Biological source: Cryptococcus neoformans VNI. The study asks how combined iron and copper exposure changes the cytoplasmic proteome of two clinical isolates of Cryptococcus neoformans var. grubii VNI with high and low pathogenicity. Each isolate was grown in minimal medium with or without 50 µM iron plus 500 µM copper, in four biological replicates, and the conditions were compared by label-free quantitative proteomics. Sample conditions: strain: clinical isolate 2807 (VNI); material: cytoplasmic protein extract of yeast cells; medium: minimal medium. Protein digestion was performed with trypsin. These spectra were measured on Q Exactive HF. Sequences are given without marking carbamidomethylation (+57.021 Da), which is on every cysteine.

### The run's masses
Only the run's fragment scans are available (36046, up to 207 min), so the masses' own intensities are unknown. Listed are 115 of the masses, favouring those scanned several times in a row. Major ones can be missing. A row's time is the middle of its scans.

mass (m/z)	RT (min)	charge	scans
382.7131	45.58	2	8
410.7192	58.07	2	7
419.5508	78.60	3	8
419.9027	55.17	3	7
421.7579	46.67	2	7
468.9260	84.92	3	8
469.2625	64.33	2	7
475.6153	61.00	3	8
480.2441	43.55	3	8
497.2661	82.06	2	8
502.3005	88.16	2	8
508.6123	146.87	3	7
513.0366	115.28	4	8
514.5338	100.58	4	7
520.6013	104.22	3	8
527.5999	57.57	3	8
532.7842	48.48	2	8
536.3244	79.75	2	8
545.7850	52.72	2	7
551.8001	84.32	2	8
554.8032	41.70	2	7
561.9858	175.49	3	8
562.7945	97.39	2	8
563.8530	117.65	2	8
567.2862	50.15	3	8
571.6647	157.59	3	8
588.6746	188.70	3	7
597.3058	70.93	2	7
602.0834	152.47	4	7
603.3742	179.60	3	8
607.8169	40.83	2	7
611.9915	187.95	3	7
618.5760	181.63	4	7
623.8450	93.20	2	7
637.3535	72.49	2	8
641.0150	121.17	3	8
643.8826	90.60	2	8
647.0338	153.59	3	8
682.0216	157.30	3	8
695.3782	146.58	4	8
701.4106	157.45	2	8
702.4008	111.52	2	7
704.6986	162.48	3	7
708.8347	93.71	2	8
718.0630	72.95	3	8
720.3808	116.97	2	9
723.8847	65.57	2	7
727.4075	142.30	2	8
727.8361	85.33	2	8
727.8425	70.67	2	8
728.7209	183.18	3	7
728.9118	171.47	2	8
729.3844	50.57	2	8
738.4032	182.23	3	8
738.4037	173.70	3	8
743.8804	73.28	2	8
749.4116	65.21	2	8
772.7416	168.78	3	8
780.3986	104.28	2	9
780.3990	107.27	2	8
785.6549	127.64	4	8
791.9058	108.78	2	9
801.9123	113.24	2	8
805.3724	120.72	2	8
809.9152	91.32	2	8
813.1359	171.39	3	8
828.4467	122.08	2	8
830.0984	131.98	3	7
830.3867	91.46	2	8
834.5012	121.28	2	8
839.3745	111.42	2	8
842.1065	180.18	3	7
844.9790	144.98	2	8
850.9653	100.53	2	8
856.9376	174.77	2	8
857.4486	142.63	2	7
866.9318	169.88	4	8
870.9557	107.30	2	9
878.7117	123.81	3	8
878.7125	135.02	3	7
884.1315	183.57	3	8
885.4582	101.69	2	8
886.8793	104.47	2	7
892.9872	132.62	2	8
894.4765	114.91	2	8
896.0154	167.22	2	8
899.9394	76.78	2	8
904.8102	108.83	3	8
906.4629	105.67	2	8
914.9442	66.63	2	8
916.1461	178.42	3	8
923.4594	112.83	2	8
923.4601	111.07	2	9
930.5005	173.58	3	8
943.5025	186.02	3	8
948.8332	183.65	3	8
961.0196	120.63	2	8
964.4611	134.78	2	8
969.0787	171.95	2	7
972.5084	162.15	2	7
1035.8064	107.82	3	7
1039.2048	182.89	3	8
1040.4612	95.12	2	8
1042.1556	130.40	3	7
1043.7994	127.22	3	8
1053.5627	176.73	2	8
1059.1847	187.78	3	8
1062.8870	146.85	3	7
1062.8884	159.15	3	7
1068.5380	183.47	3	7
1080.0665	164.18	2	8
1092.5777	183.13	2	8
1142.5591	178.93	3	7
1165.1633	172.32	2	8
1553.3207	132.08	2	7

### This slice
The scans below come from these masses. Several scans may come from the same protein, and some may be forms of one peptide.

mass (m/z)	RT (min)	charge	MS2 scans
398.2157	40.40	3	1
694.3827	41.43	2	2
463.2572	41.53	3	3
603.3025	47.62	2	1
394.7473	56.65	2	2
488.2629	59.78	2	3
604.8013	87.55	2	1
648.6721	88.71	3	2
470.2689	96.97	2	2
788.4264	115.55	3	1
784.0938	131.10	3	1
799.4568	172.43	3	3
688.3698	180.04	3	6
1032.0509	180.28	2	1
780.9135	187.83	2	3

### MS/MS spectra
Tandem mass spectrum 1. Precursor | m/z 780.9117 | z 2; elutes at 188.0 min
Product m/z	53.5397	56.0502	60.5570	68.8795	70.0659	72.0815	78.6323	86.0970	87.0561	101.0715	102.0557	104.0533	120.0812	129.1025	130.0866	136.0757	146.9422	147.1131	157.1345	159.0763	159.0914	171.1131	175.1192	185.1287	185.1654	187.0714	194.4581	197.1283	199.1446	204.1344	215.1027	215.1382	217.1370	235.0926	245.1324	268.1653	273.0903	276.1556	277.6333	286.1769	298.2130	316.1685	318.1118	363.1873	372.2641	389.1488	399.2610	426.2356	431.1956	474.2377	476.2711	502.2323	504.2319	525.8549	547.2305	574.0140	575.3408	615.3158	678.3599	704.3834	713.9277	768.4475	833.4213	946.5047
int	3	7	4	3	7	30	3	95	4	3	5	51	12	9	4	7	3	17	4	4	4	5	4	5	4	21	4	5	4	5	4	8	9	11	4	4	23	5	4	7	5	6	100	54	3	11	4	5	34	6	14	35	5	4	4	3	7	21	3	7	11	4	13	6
What each peak is: 318.11 = b3; 86.10 = Imm-L/I; 363.19 = y3; 104.05 = Imm-M; 502.23 = b5; 431.20 = b4; 72.08 = Imm-V; 615.32 = b6; 187.07 = b2; 147.11 = y1; 476.27 = y4; 833.42 = y7; 217.14 = internal-MI-28; 129.10 = y1-18; 704.38 = y6; 575.34 = y5; 946.50 = y8; 316.17 = internal-AMI; 474.24 = a5; 102.06 = Imm-E; 276.16 = y2; 185.13 = internal-IA; 298.21 = internal-IAL; 159.08 = a2; 130.09 = y1-17; 245.13 = internal-MI; 157.13 = internal-IA-28
Peptide call: DAMIALIEEVLSEK
Estimated probability: 99%
From: L-carnitine dehydratase/bile acid-inducible protein F (CNAG_03829, J9VNQ8)

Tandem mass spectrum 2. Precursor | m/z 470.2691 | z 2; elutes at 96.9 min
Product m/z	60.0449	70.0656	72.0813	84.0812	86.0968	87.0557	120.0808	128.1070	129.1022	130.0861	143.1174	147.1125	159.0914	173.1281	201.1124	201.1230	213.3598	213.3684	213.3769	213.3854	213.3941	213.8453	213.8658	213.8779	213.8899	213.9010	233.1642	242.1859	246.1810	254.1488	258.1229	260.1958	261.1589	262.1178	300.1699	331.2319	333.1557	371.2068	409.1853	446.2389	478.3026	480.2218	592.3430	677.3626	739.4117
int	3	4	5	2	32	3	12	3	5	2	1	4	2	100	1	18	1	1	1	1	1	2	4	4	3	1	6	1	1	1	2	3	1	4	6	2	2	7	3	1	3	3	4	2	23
What each peak is: 173.13 = a2; 86.10 = Imm-L/I; 739.41 = y6; 201.12 = b2; 120.08 = Imm-F; 233.16 = internal-IF-28; 129.10 = y1-18; 592.34 = y5; 147.11 = y1; 262.12 = internal-FN; 480.22 = internal-FNFA; 409.19 = internal-FNF; 478.30 = y4; 87.06 = Imm-N; 260.20 = y2; 60.04 = a1; 331.23 = y3; 130.09 = y1-17; 84.08 = Imm-K-17; 333.16 = internal-NFA; 261.16 = internal-IF; 446.24 = internal-NFAL; 242.19 = y2-18
Peptide call: SIFNFALK
Estimated probability: 99%
From: Long-chain acyl-CoA synthetase (CNAG_04485, J9VX52)

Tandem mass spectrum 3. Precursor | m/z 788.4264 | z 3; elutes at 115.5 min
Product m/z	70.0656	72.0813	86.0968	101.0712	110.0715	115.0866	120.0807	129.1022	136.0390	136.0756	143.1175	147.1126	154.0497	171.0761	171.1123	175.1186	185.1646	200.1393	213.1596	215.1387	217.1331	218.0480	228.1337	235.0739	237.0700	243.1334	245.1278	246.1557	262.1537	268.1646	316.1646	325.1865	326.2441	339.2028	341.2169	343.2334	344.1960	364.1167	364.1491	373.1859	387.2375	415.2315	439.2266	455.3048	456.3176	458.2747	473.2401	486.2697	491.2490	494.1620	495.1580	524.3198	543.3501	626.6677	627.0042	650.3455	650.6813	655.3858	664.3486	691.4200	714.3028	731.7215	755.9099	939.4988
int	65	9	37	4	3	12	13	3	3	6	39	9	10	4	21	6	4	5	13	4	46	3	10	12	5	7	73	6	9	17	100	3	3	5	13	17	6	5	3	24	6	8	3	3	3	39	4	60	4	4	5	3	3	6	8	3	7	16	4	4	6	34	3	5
What each peak is: 316.16 = internal-PFA; 70.07 = Imm-P; 486.27 = b5; 143.12 = a2; 458.27 = a5; 86.10 = Imm-L/I; 731.72 = y20(3+); 171.11 = b2; 268.16 = b3; 655.39 = y6; 120.08 = Imm-F; 415.23 = b4; 246.16 = y2; 387.24 = a4; 175.12 = y1; 939.50 = y17(2+); 101.07 = Imm-Q; 110.07 = Imm-H; 439.23 = internal-PINN; 325.19 = internal-PIN
Peptide call: GLPFAPINNIAQTFSHPQAIAR
Estimated probability: 90%
From: L-carnitine dehydratase/bile acid-inducible protein F (CNAG_03829, J9VNQ8)

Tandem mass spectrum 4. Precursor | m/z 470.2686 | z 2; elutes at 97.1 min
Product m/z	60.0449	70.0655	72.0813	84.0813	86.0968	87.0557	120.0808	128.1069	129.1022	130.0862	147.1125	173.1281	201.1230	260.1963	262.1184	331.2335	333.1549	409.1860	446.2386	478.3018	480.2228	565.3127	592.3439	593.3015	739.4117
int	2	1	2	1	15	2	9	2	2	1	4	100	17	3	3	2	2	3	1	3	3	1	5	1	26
The same precursor as scan 2 and at about the same time. Recurring here: that scan's b2, y1, y2, y3, y4, y5 and y6.
What each peak is: 173.13 = a2; 739.41 = y6; 201.12 = b2; 86.10 = Imm-L/I; 120.08 = Imm-F; 592.34 = y5; 147.11 = y1; 480.22 = internal-FNFA; 409.19 = internal-FNF; 260.20 = y2; 478.30 = y4; 262.12 = internal-FN; 331.23 = y3; 87.06 = Imm-N; 60.04 = a1; 129.10 = y1-18; 333.15 = internal-NFA; 130.09 = y1-17; 446.24 = internal-NFAL; 84.08 = Imm-K-17
Peptide call: SIFNFALK
Estimated probability: 99%
From: Long-chain acyl-CoA synthetase (CNAG_04485, J9VX52)

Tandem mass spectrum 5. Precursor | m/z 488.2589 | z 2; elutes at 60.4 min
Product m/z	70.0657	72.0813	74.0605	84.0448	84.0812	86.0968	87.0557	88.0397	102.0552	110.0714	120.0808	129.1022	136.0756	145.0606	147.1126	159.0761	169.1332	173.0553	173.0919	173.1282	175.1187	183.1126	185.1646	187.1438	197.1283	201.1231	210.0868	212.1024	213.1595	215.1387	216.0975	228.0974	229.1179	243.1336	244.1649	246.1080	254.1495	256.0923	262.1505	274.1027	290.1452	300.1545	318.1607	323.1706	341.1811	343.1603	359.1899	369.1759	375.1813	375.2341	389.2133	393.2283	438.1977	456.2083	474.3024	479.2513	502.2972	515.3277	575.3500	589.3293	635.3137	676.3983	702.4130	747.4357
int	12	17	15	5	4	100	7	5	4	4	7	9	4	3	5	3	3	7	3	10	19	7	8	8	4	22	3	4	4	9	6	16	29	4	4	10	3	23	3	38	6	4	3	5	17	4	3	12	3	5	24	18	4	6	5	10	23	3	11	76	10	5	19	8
What each peak is: 86.10 = Imm-L/I; 589.33 = y5; 274.10 = b3; 389.21 = y3; 256.09 = b3-18; 502.30 = y4; 201.12 = internal-LS; 175.12 = y1; 702.41 = y6; 393.23 = y7-18(2+); 72.08 = Imm-V; 74.06 = Imm-T; 369.18 = b4-18; 173.13 = internal-LS-28; 246.11 = a3; 479.25 = precursor-18(2+); 215.14 = internal-TL; 187.14 = internal-TL-28; 185.16 = internal-IV-28; 173.06 = b2; 183.11 = internal-LS-18; 290.15 = y2; 456.21 = b5-18; 88.04 = a1; 213.16 = internal-IV; 197.13 = internal-TL-18; 145.06 = a2; 159.08 = internal-GT; 359.19 = internal-GTLS
Peptide call: DGTLSIVDR
Estimated probability: 99%
From: Long-chain acyl-CoA synthetase (CNAG_04485, J9VX52)

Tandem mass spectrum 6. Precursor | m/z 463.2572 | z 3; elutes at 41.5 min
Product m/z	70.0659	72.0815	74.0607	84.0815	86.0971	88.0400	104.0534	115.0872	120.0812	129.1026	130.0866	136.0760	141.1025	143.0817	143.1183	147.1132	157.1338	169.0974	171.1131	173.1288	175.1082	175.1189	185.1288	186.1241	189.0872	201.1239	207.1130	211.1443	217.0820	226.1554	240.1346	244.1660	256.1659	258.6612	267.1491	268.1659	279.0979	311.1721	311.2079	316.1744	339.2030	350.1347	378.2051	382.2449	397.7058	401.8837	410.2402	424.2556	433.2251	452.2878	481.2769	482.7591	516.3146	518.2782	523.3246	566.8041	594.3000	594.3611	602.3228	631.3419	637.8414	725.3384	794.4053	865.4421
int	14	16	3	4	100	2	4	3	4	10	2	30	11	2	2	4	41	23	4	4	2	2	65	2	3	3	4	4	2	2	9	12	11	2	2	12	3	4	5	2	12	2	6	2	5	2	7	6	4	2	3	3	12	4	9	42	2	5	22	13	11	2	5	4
What each peak is: 86.10 = Imm-L/I; 185.13 = b2; 566.80 = y11(2+); 157.13 = a2; 136.08 = Imm-Y; 169.10 = internal-AP; 602.32 = y12(2+); 72.08 = Imm-V; 70.07 = Imm-P; 631.34 = y6; 516.31 = y5; 244.17 = y2; 268.17 = internal-PAV; 339.20 = internal-APAV; 256.17 = b3; 637.84 = y13(2+); 141.10 = internal-AP-28; 129.10 = y1-18; 240.13 = internal-AAP; 523.32 = b6; 424.26 = b5; 378.21 = y11(3+); 594.36 = b7; 794.41 = y7; 397.71 = y7(2+); 171.11 = internal-AV; 518.28 = y10(2+); 433.23 = y8(2+); 311.17 = internal-AAPA; 84.08 = Imm-K-17; 147.11 = y1; 865.44 = y8; 482.76 = y9(2+); 279.10 = internal-YD; 74.06 = y1(2+); 115.09 = internal-AA-28; 143.08 = internal-AA; 401.88 = y12(3+); 258.66 = y5(2+); 143.12 = internal-AV-28; 316.17 = y6(2+); 226.16 = y2-18; 88.04 = Imm-D; 350.13 = internal-AYD; 130.09 = y1-17
Peptide call: LAAPAVAYDGSKPK
Estimated probability: 99%
From: L-carnitine dehydratase/bile acid-inducible protein F (CNAG_03829, J9VNQ8)

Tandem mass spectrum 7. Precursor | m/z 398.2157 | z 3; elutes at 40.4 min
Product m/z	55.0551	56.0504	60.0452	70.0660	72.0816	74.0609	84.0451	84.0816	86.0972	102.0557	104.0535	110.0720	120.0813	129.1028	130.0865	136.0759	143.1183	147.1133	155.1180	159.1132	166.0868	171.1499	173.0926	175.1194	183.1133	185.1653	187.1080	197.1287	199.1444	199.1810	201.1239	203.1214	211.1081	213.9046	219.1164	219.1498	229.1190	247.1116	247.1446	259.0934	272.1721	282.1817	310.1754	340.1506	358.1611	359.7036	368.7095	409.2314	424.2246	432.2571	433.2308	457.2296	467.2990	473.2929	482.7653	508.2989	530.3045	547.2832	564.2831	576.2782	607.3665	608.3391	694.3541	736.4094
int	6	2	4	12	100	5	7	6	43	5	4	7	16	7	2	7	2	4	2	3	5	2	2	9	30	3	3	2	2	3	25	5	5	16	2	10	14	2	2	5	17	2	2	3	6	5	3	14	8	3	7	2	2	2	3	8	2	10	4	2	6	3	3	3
What each peak is: 72.08 = Imm-V; 201.12 = a2; 272.17 = y2; 229.12 = b2; 409.23 = y3; 70.07 = Imm-P; 175.12 = y1; 508.30 = y4; 424.22 = y7-18(2+); 110.07 = Imm-H; 84.05 = Imm-E-18; 433.23 = y7(2+); 607.37 = y5; 358.16 = internal-VEE; 211.11 = b2-18; 359.70 = y6-18(2+); 259.09 = internal-EE; 102.06 = a1; 736.41 = y6; 340.15 = internal-VEE-18; 482.77 = y8(2+); 368.71 = y6(2+); 171.15 = internal-VV-28; 199.14 = internal-VV; 310.18 = b3-18; 457.23 = b4
Peptide call: EVVEEVVHPR
Estimated probability: 99%
From: L-carnitine dehydratase/bile acid-inducible protein F (CNAG_03829, J9VNQ8)

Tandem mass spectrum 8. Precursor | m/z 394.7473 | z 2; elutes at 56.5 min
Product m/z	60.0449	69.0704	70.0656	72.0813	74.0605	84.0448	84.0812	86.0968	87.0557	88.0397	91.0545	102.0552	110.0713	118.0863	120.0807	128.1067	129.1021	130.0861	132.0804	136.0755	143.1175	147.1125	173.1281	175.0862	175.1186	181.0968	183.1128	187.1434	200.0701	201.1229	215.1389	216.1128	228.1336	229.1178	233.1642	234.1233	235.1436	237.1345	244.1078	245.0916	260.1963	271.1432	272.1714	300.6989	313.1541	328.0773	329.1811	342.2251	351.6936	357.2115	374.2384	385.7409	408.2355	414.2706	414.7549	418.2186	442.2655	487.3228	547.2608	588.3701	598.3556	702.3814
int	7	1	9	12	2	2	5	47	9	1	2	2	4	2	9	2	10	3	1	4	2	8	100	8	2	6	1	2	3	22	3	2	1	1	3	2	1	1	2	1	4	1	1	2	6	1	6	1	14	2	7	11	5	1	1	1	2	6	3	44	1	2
What each peak is: 173.13 = a2; 86.10 = Imm-L/I; 588.37 = y5; 201.12 = b2; 385.74 = precursor-18(2+); 129.10 = y1-18; 87.06 = Imm-N; 147.11 = y1; 374.24 = y3; 60.04 = a1; 487.32 = y4; 329.18 = internal-TLN; 84.08 = Imm-K-17; 260.20 = y2; 130.09 = y1-17; 215.14 = internal-LT; 442.27 = internal-LTLN; 74.06 = Imm-T; 357.21 = y3-17; 187.14 = internal-LT-28; 228.13 = internal-LN; 342.23 = y6-18(2+); 183.11 = b2-18
Peptide call: SLTLNLK
Estimated probability: 80%
Next best: SITLNLK (prob. 20%)
I/L variants: identical fragment masses.
From: L-carnitine dehydratase/bile acid-inducible protein F (CNAG_03829, J9VNQ8)

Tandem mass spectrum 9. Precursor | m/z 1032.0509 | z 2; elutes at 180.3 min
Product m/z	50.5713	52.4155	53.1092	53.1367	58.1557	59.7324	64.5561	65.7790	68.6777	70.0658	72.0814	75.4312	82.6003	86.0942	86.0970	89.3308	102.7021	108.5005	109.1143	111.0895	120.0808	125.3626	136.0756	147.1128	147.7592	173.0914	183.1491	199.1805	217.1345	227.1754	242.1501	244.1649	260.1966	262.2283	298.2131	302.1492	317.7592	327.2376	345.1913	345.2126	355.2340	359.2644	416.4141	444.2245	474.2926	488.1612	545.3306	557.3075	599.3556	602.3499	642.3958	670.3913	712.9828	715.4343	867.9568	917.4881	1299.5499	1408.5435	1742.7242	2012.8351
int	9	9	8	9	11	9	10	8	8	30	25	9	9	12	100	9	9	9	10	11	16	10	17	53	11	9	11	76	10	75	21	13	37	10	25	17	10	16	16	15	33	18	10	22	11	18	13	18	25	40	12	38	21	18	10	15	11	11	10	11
What each peak is: 86.10 = Imm-L/I; 199.18 = a2; 227.18 = b2; 147.11 = y1; 602.35 = y6; 670.39 = b7; 260.20 = y2; 355.23 = b4; 70.07 = Imm-P; 298.21 = b3; 599.36 = b6; 72.08 = Imm-V; 242.15 = internal-LAG; 359.26 = y3; 715.43 = y7; 302.15 = internal-GPF; 120.08 = Imm-F; 327.24 = a4; 917.49 = y9; 545.33 = y5; 642.40 = a7; 474.29 = y4; 173.09 = internal-AT
Peptide call: ILAGPFATMMLSDLGADVIK
Estimated probability: 99%
From: L-carnitine dehydratase/bile acid-inducible protein F (CNAG_03829, J9VNQ8)

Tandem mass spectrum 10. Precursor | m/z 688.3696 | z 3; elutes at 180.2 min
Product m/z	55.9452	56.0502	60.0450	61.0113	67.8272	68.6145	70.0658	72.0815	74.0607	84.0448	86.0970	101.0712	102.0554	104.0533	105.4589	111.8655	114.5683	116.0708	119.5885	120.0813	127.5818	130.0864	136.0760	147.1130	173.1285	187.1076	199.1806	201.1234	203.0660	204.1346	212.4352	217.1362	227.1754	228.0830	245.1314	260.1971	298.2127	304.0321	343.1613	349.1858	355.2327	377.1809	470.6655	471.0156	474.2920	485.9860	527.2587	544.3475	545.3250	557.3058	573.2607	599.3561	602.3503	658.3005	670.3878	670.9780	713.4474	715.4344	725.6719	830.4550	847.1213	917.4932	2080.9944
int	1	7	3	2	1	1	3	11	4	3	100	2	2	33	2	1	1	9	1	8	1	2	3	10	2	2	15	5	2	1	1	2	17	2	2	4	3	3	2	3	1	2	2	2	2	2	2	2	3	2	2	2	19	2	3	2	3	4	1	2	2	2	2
Same neutral mass as scan 9, at another charge and at about the same time. The peaks in common include scan 9's b7, y1, y2, y4, y5, y6, y7 and y9.
What each peak is: 86.10 = Imm-L/I; 104.05 = Imm-M; 602.35 = y6; 227.18 = b2; 199.18 = a2; 72.08 = Imm-V; 147.11 = y1; 120.08 = Imm-F; 201.12 = internal-LS; 715.43 = y7; 74.06 = y1(2+); 260.20 = y2; 298.21 = b3; 70.07 = Imm-P; 545.33 = y5; 60.05 = Imm-S; 670.39 = b7; 245.13 = internal-ML; 130.09 = y1-17; 917.49 = y9; 474.29 = y4; 830.46 = y8; 343.16 = internal-GADV; 203.07 = internal-SD; 217.14 = internal-ML-28; 599.36 = b6; 173.13 = internal-LS-28; 355.23 = b4
Peptide call: ILAGPFATMMLSDLGADVIK
Estimated probability: 99%
From: L-carnitine dehydratase/bile acid-inducible protein F (CNAG_03829, J9VNQ8)

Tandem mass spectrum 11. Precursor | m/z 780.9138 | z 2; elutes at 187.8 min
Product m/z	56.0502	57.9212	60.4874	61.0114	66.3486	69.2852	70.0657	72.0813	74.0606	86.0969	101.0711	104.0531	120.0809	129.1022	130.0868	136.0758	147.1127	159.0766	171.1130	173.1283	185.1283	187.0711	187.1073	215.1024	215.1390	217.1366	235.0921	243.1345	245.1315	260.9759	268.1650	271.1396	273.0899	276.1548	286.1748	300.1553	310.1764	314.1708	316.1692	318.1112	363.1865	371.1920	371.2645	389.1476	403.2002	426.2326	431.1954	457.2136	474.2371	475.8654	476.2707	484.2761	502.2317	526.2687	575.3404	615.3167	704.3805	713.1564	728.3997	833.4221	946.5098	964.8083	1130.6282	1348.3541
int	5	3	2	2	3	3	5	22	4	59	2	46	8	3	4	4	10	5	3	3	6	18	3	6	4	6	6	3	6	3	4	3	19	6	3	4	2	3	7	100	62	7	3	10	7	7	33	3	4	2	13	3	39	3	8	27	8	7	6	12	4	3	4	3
The same precursor as scan 1 and at about the same time. Shared peaks include scan 1's y1, y2, y3, y4, y5, y6, y7 and y8.
What each peak is: 318.11 = b3; 363.19 = y3; 86.10 = Imm-L/I; 104.05 = Imm-M; 502.23 = b5; 431.20 = b4; 615.32 = b6; 72.08 = Imm-V; 187.07 = b2; 476.27 = y4; 833.42 = y7; 147.11 = y1; 704.38 = y6; 575.34 = y5; 316.17 = internal-AMI; 403.20 = a4; 245.13 = internal-MI; 185.13 = internal-IA; 728.40 = b7; 217.14 = internal-MI-28; 276.15 = y2; 159.08 = a2; 130.09 = y1-17; 215.14 = internal-IE-28; 946.51 = y8; 474.24 = a5; 1130.63 = y10; 129.10 = y1-18; 243.13 = internal-IE
Peptide call: DAMIALIEEVLSEK
Estimated probability: 99%
From: L-carnitine dehydratase/bile acid-inducible protein F (CNAG_03829, J9VNQ8)

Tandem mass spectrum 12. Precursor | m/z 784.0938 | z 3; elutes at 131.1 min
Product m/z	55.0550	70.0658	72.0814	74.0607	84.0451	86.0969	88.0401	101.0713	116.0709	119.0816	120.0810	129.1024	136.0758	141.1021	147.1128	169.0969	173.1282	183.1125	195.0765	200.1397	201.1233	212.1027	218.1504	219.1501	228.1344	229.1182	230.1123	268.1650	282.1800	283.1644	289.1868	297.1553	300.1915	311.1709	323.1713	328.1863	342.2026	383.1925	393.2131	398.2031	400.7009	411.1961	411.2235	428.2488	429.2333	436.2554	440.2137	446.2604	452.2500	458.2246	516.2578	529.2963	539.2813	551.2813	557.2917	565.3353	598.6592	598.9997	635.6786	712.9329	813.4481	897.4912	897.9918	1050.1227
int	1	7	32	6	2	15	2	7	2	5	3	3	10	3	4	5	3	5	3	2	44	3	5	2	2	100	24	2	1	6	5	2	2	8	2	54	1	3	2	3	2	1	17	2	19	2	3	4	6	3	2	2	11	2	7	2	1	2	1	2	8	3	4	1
What each peak is: 229.12 = b2; 328.19 = b3; 201.12 = a2; 72.08 = Imm-V; 230.11 = internal-TQ; 429.23 = b4; 411.22 = b4-18; 86.10 = Imm-L/I; 539.28 = b5-18; 136.08 = Imm-Y; 813.45 = y15(2+); 101.07 = Imm-Q; 557.29 = b5; 70.07 = Imm-P; 452.25 = y4; 74.06 = y1(2+); 289.19 = y3; 218.15 = y2; 169.10 = internal-PA; 897.99 = y17(2+) iso1; 147.11 = y1; 383.19 = internal-PGID; 398.20 = internal-TQPA; 897.49 = y17(2+); 129.10 = y1-18; 141.10 = internal-PA-28; 212.10 = internal-TQ-18; 84.05 = Imm-Q-17; 529.30 = a5; 300.19 = a3; 268.17 = internal-PGI; 436.26 = internal-PAPGI; 551.28 = internal-PAPGID; 200.14 = y2-18; 565.34 = y5; 297.16 = internal-QPA; 323.17 = internal-PAPG; 88.04 = a1; 342.20 = internal-DLL
Peptide call: DLVTQPAPGIDTVHDLLLYAAK
Estimated probability: 90%
From: Long-chain acyl-CoA synthetase (CNAG_04485, J9VX52)

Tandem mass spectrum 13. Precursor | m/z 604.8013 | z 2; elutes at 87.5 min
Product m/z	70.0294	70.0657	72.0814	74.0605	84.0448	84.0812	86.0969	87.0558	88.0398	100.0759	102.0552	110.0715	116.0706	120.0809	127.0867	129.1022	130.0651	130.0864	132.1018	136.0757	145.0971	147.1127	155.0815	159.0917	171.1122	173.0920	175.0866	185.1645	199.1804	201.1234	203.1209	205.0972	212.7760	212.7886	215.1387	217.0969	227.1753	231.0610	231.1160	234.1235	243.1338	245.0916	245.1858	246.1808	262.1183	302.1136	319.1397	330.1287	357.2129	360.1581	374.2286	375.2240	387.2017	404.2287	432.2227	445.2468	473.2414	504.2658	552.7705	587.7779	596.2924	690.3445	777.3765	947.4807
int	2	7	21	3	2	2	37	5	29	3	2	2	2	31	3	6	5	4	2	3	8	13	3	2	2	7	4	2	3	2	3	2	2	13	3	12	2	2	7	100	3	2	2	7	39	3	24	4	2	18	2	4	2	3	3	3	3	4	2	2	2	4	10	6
What each peak is: 234.12 = a2; 262.12 = b2; 86.10 = Imm-L/I; 120.08 = Imm-F; 319.14 = b3; 72.08 = Imm-V; 147.11 = y1; 777.38 = y6; 246.18 = y2; 129.10 = y1-18; 947.48 = y8; 87.06 = a1; 690.34 = y5; 130.09 = y1-17; 375.22 = y3; 504.27 = y4; 302.11 = b3-17; 432.22 = b4; 404.23 = a4; 357.21 = y3-18; 205.10 = internal-FG; 596.29 = precursor-17(2+); 171.11 = internal-GL; 245.09 = b2-17; 84.08 = Imm-K-17; 102.06 = Imm-E; 159.09 = Imm-W; 84.04 = Imm-E-18; 201.12 = internal-LS; 387.20 = internal-LSW
Peptide call: NFGLSWEEVK
Estimated probability: 99%
From: L-carnitine dehydratase/bile acid-inducible protein F (CNAG_03829, J9VNQ8)

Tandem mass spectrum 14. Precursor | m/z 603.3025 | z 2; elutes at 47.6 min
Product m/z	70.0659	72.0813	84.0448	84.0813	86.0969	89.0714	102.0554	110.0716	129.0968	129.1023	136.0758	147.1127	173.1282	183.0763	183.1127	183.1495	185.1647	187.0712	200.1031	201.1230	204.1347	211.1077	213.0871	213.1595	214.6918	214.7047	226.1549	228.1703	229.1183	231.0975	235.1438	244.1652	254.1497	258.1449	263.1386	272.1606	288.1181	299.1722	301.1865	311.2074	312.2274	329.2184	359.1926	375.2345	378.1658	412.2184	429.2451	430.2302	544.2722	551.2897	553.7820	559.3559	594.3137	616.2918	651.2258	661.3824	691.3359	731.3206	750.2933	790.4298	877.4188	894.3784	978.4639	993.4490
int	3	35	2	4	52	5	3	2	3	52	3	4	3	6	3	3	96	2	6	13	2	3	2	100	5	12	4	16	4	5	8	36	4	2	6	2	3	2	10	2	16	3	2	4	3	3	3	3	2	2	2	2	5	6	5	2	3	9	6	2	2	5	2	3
What each peak is: 213.16 = b2; 185.16 = a2; 129.10 = y1-18; 86.10 = Imm-L/I; 244.17 = y2; 72.08 = Imm-V; 312.23 = b3; 731.32 = y7; 235.14 = internal-VY-28; 263.14 = internal-VY; 616.29 = y6; 894.38 = y8; 147.11 = y1; 226.15 = y2-18; 84.08 = Imm-K-17; 102.06 = Imm-E; 136.08 = Imm-Y; 412.22 = y4-18; 70.07 = Imm-P; 993.45 = y9; 430.23 = y4; 378.17 = internal-VYD; 84.04 = Imm-E-18; 359.19 = y3; 187.07 = internal-GE; 213.09 = internal-DP
Peptide call: VIVYDGEADPK
Estimated probability: 90%
From: Long-chain acyl-CoA synthetase (CNAG_04485, J9VX52)

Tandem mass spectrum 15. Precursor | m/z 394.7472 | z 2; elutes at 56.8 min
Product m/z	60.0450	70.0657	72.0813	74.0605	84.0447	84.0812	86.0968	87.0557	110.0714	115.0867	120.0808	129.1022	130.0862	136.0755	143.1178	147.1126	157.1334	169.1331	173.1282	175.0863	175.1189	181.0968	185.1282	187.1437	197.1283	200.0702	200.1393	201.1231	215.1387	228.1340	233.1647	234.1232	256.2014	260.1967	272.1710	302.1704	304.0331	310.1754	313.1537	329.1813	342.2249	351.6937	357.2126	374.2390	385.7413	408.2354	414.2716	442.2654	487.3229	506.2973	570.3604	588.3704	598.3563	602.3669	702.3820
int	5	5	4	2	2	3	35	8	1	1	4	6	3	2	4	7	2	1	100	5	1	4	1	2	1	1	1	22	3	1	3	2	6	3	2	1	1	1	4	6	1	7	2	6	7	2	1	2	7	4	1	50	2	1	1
What each peak is: 173.13 = a2; 588.37 = y5; 86.10 = Imm-L/I; 201.12 = b2; 87.06 = Imm-N; 487.32 = y4; 385.74 = precursor-18(2+); 147.11 = y1; 374.24 = y3; 129.10 = y1-18; 329.18 = internal-TLN; 60.05 = a1; 84.08 = Imm-K-17; 260.20 = y2; 130.09 = y1-17; 215.14 = internal-LT; 187.14 = internal-LT-28; 74.06 = Imm-T; 442.27 = internal-LTLN; 357.21 = y3-17; 197.13 = internal-LT-18; 200.14 = internal-LN-28; 228.13 = internal-LN; 342.22 = y6-18(2+); 570.36 = y5-18; 302.17 = b3
Peptide call: SLTLNLK
Estimated probability: 80%
Next best: SITLNLK (prob. 20%)
I/L variants: identical fragment masses.
From: L-carnitine dehydratase/bile acid-inducible protein F (CNAG_03829, J9VNQ8)

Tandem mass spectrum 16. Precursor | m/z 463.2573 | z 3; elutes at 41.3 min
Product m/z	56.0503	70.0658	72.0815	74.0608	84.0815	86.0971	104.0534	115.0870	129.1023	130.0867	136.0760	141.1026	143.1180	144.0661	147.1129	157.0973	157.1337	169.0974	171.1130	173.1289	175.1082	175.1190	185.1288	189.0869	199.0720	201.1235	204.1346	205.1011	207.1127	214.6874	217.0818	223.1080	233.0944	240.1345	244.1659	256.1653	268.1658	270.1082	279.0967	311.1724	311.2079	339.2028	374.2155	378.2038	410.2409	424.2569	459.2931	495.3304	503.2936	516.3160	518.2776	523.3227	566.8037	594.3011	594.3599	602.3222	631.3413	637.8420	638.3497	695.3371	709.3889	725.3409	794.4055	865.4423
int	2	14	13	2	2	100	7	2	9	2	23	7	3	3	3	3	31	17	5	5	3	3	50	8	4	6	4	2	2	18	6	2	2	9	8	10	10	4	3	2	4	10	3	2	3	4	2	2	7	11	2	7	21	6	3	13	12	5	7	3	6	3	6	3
The same precursor as scan 6 and at about the same time. Shared peaks include scan 6's y6, y7, y8, y10(2+), y11(2+), y11(3+), y12(2+) and y13(2+).
What each peak is: 86.10 = Imm-L/I; 185.13 = b2; 157.13 = a2; 136.08 = Imm-Y; 566.80 = y11(2+); 169.10 = internal-AP; 70.07 = Imm-P; 602.32 = y12(2+); 72.08 = Imm-V; 631.34 = y6; 516.32 = y5; 268.17 = internal-PAV; 339.20 = internal-APAV; 256.17 = b3; 129.10 = y1-18; 240.13 = internal-AAP; 244.17 = y2; 523.32 = b6; 638.35 = y13(2+) iso1; 141.10 = internal-AP-28; 794.41 = y7; 171.11 = internal-AV; 637.84 = y13(2+); 424.26 = b5; 594.36 = b7; 143.12 = internal-AV-28; 147.11 = y1; 865.44 = y8; 279.10 = internal-YD; 74.06 = y1(2+); 311.17 = internal-AAPA; 378.20 = y11(3+); 518.28 = y10(2+); 84.08 = Imm-K-17; 459.29 = y4; 130.09 = y1-17; 495.33 = a6
Peptide call: LAAPAVAYDGSKPK
Estimated probability: 99%
From: L-carnitine dehydratase/bile acid-inducible protein F (CNAG_03829, J9VNQ8)

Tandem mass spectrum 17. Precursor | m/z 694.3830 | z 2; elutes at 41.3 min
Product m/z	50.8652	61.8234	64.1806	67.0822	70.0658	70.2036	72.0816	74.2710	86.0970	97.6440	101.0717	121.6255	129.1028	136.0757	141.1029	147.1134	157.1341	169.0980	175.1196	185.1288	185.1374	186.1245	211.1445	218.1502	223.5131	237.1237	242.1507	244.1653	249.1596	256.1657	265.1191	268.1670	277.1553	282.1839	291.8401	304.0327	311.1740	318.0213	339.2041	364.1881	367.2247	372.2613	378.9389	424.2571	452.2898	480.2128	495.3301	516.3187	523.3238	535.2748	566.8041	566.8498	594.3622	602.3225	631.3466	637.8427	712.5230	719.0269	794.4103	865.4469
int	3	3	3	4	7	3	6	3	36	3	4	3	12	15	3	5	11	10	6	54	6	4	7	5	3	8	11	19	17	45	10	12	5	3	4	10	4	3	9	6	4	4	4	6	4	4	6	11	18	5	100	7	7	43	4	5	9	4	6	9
The same neutral mass as scan 16, in a different charge state and at about the same time. The peaks in common include scan 16's y2, y5, y6, y7, y8, y11(2+), y12(2+) and y13(2+).
What each peak is: 566.80 = y11(2+); 185.13 = b2; 256.17 = b3; 602.32 = y12(2+); 86.10 = Imm-L/I; 244.17 = y2; 523.32 = b6; 136.08 = Imm-Y; 129.10 = y1-18; 268.17 = internal-PAV; 242.15 = internal-AVA; 157.13 = a2; 516.32 = y5; 169.10 = internal-AP; 865.45 = y8; 339.20 = internal-APAV; 70.07 = Imm-P; 594.36 = b7; 794.41 = y7; 72.08 = Imm-V; 495.33 = a6; 424.26 = b5; 147.11 = y1; 637.84 = y13(2+); 631.35 = y6; 372.26 = y3; 311.17 = internal-AAPA; 141.10 = internal-AP-28
Peptide call: LAAPAVAYDGSKPK
Estimated probability: 99%
From: L-carnitine dehydratase/bile acid-inducible protein F (CNAG_03829, J9VNQ8)

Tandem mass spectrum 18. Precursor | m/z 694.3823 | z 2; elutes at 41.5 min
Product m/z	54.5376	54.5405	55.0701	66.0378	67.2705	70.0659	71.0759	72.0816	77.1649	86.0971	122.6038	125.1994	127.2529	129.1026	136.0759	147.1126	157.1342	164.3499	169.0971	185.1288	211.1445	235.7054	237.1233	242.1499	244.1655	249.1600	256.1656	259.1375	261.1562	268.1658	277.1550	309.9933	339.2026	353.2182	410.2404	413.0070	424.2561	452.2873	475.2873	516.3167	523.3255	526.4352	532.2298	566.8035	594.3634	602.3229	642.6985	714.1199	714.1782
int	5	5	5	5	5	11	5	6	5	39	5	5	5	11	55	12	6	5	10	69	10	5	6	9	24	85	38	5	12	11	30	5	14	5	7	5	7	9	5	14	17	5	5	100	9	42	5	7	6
The same neutral mass as scan 16, in a different charge state and at about the same time. Recurring here: scan 16's b5, b6, b7, y1, y2, y5, y11(2+) and y12(2+).
What each peak is: 566.80 = y11(2+); 185.13 = b2; 136.08 = Imm-Y; 602.32 = y12(2+); 86.10 = Imm-L/I; 256.17 = b3; 244.17 = y2; 523.33 = b6; 339.20 = internal-APAV; 516.32 = y5; 147.11 = y1; 268.17 = internal-PAV; 129.10 = y1-18; 70.07 = Imm-P; 169.10 = internal-AP; 242.15 = internal-AVA; 594.36 = b7; 424.26 = b5; 72.08 = Imm-V; 157.13 = a2; 353.22 = b4
Peptide call: LAAPAVAYDGSKPK
Estimated probability: 99%
From: L-carnitine dehydratase/bile acid-inducible protein F (CNAG_03829, J9VNQ8)

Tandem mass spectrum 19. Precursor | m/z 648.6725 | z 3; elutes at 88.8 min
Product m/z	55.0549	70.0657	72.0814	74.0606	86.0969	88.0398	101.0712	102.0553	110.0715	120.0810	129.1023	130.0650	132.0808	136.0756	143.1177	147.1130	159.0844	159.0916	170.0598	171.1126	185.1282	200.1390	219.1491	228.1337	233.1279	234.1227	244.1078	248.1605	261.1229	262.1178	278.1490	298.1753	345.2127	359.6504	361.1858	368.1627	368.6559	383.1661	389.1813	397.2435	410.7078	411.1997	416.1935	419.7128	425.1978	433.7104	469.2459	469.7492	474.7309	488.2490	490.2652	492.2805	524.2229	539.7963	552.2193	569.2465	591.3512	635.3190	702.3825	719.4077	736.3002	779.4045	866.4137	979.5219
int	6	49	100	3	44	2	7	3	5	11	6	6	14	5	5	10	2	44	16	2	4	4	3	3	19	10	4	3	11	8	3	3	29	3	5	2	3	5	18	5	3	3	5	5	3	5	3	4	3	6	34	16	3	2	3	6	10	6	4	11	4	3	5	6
What each peak is: 72.08 = Imm-V; 70.07 = Imm-P; 86.10 = Imm-L/I; 159.09 = Imm-W; 490.27 = y8(2+); 345.21 = y3; 233.13 = internal-PY-28; 389.18 = internal-PYQ; 492.28 = y4; 261.12 = internal-PY; 719.41 = y6; 120.08 = Imm-F; 591.35 = y5; 147.11 = y1; 101.07 = Imm-Q; 488.25 = internal-VPYQ; 129.10 = y1-18; 569.25 = b5; 979.52 = y8; 635.32 = internal-PYQVF; 433.71 = b8(2+); 866.41 = b8; 383.17 = internal-GTSH; 136.08 = Imm-Y; 110.07 = Imm-H; 397.24 = internal-PSIV; 244.11 = b2; 702.38 = y6-17; 200.14 = internal-QV-28; 228.13 = internal-QV; 298.18 = internal-PSI; 248.16 = y2; 74.06 = y1(2+); 539.80 = y9(2+); 368.16 = b7-18(2+)
Peptide call: WGTSHPSIVPYQVFPTK
Estimated probability: 99%
From: L-carnitine dehydratase/bile acid-inducible protein F (CNAG_03829, J9VNQ8)

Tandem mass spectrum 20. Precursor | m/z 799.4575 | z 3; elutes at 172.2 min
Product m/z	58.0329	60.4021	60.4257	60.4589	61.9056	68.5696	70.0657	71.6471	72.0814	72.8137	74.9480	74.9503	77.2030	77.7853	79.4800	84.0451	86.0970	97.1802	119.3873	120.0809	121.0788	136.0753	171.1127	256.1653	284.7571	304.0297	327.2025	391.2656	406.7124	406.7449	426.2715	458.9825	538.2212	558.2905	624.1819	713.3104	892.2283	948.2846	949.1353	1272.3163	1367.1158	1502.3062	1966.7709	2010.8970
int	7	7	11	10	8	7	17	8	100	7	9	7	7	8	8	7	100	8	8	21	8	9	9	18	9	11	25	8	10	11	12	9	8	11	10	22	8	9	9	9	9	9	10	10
What each peak is: 72.08 = Imm-V; 86.10 = Imm-L/I; 327.20 = b4; 256.17 = b3; 426.27 = b5; 136.08 = Imm-Y; 171.11 = internal-VA; 391.27 = y8-17(2+); 84.05 = Imm-Q-17
Peptide call: VGVAVTDVLTGHYAQSGILAALLK
Estimated probability: 60%
Next best: something unlisted (prob. 40%)
From: L-carnitine dehydratase/bile acid-inducible protein F (CNAG_03829, J9VNQ8), if the peptide is right

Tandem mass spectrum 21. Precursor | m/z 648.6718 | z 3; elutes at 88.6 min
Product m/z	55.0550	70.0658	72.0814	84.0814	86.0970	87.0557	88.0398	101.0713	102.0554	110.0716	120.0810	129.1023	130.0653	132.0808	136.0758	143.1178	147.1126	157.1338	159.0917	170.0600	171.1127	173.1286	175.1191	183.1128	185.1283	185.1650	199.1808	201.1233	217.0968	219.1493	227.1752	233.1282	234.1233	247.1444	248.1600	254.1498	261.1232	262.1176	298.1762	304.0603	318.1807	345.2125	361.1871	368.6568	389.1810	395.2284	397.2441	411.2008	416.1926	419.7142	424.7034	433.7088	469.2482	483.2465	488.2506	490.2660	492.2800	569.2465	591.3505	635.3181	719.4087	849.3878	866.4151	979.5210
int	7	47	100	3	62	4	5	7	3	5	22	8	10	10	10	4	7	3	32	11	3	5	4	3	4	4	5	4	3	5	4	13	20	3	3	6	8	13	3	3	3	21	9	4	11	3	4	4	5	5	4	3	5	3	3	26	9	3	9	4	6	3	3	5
The same precursor as scan 19 and at about the same time. Shared peaks include that scan's y1, y2, y3, y4, y5, y6, y8 and y8(2+).
What each peak is: 72.08 = Imm-V; 86.10 = Imm-L/I; 70.07 = Imm-P; 159.09 = Imm-W; 490.27 = y8(2+); 120.08 = Imm-F; 345.21 = y3; 233.13 = internal-PY-28; 389.18 = internal-PYQ; 136.08 = Imm-Y; 492.28 = y4; 591.35 = y5; 129.10 = y1-18; 261.12 = internal-PY; 147.11 = y1; 101.07 = Imm-Q; 719.41 = y6; 219.15 = internal-VF-28; 979.52 = y8; 173.13 = internal-SI-28; 110.07 = Imm-H; 201.12 = internal-SI; 635.32 = internal-PYQVF; 424.70 = b8-18(2+); 397.24 = internal-PSIV; 298.18 = internal-PSI; 569.25 = b5; 183.11 = internal-SI-18; 248.16 = y2; 488.25 = internal-VPYQ; 483.25 = b9(2+); 84.08 = Imm-K-17; 433.71 = b8(2+); 866.42 = b8; 247.14 = internal-VF
Peptide call: WGTSHPSIVPYQVFPTK
Estimated probability: 99%
From: L-carnitine dehydratase/bile acid-inducible protein F (CNAG_03829, J9VNQ8)

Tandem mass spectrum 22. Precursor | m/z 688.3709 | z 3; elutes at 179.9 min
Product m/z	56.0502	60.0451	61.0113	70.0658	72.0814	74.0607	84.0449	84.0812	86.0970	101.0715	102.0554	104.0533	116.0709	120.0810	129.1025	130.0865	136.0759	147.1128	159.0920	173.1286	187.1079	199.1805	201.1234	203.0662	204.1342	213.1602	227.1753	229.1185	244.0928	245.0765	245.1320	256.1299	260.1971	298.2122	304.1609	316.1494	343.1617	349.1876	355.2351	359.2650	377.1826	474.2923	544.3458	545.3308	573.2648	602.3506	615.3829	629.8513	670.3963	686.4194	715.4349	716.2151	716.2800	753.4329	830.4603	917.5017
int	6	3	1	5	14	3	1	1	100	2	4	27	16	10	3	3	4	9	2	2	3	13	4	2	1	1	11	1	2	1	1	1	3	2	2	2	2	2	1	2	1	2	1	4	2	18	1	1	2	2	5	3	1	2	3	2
The same neutral mass as scan 9, at another charge and at about the same time. Shared peaks include that scan's y1, y2, y3, y4, y5, y6, y7 and y9.
What each peak is: 86.10 = Imm-L/I; 104.05 = Imm-M; 602.35 = y6; 72.08 = Imm-V; 199.18 = a2; 227.18 = b2; 120.08 = Imm-F; 147.11 = y1; 70.07 = Imm-P; 715.43 = y7; 201.12 = internal-LS; 545.33 = y5; 830.46 = y8; 74.06 = y1(2+); 60.05 = Imm-S; 129.10 = y1-18; 130.09 = y1-17; 260.20 = y2; 474.29 = y4; 298.21 = b3; 917.50 = y9; 343.16 = internal-GADV; 173.13 = internal-LS-28; 203.07 = internal-SD; 753.43 = b8-18; 670.40 = b7; 244.09 = internal-GAD; 359.27 = y3; 316.15 = internal-LSD; 229.12 = internal-DL; 213.16 = internal-VI; 355.24 = b4; 245.13 = internal-ML; 84.08 = Imm-K-17
Peptide call: ILAGPFATMMLSDLGADVIK
Estimated probability: 99%
From: L-carnitine dehydratase/bile acid-inducible protein F (CNAG_03829, J9VNQ8)

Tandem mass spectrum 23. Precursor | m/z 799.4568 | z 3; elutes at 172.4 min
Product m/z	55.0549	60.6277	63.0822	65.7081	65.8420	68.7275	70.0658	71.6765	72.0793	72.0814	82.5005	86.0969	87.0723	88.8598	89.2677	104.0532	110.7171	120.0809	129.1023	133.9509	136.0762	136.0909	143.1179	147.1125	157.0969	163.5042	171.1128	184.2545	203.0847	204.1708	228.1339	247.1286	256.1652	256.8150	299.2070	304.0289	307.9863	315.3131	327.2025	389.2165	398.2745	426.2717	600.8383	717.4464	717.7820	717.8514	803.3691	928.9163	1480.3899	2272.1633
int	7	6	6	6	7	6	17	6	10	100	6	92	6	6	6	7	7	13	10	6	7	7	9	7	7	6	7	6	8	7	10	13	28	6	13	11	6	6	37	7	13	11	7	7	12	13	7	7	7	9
What each peak is: 72.08 = Imm-V; 86.10 = Imm-L/I; 327.20 = b4; 256.17 = b3; 398.27 = a5; 299.21 = a4; 426.27 = b5; 129.10 = a2; 228.13 = internal-GVA; 143.12 = internal-VA-28; 157.10 = b2; 147.11 = y1; 171.11 = internal-VA; 136.08 = Imm-Y
Peptide call: VGVAVTDVLTGHYAQSGILAALLK
Estimated probability: 60%
Next best: something unlisted (prob. 40%)
From: L-carnitine dehydratase/bile acid-inducible protein F (CNAG_03829, J9VNQ8), if the peptide is right

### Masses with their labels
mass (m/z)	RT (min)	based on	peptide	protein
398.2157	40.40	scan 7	EVVEEVVHPR	L-carnitine dehydratase/bile acid-inducible protein F (J9VNQ8)
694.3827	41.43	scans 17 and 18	LAAPAVAYDGSKPK	L-carnitine dehydratase/bile acid-inducible protein F (J9VNQ8)
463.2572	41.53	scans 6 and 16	LAAPAVAYDGSKPK	L-carnitine dehydratase/bile acid-inducible protein F (J9VNQ8)
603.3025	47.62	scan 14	VIVYDGEADPK	Long-chain acyl-CoA synthetase (J9VX52)
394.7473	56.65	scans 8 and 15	SLTLNLK (I or L uncertain)	L-carnitine dehydratase/bile acid-inducible protein F (J9VNQ8)
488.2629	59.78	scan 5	DGTLSIVDR	Long-chain acyl-CoA synthetase (J9VX52)
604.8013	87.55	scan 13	NFGLSWEEVK	L-carnitine dehydratase/bile acid-inducible protein F (J9VNQ8)
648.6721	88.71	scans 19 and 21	WGTSHPSIVPYQVFPTK	L-carnitine dehydratase/bile acid-inducible protein F (J9VNQ8)
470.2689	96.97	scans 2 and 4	SIFNFALK	Long-chain acyl-CoA synthetase (J9VX52)
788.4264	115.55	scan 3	GLPFAPINNIAQTFSHPQAIAR	L-carnitine dehydratase/bile acid-inducible protein F (J9VNQ8)
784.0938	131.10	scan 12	DLVTQPAPGIDTVHDLLLYAAK	Long-chain acyl-CoA synthetase (J9VX52)
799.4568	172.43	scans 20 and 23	VGVAVTDVLTGHYAQSGILAALLK (uncertain)	L-carnitine dehydratase/bile acid-inducible protein F (J9VNQ8), if the peptide is right
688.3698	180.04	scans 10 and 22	ILAGPFATMMLSDLGADVIK	L-carnitine dehydratase/bile acid-inducible protein F (J9VNQ8)
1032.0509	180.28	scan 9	ILAGPFATMMLSDLGADVIK	L-carnitine dehydratase/bile acid-inducible protein F (J9VNQ8)
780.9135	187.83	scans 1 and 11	DAMIALIEEVLSEK	L-carnitine dehydratase/bile acid-inducible protein F (J9VNQ8)

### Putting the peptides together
- Scans 1, 3, 6, 7, 8, 9, 10, 11, 13, 15, 16, 17, 18, 19, 21 and 22: 8 peptides of L-carnitine dehydratase/bile acid-inducible protein F (CNAG_03829, J9VNQ8). These scans cover residues 59-78, 124-130, 159-168, 280-296, 341-354, 367-398 and 404-417 of its 452 residues. Scans 20 and 23 may belong here too.
- Scans 2, 4, 5, 12 and 14: 4 peptides of Long-chain acyl-CoA synthetase (CNAG_04485, J9VX52). These scans cover residues 35-56, 206-216, 379-386 and 539-547 of its 688 residues.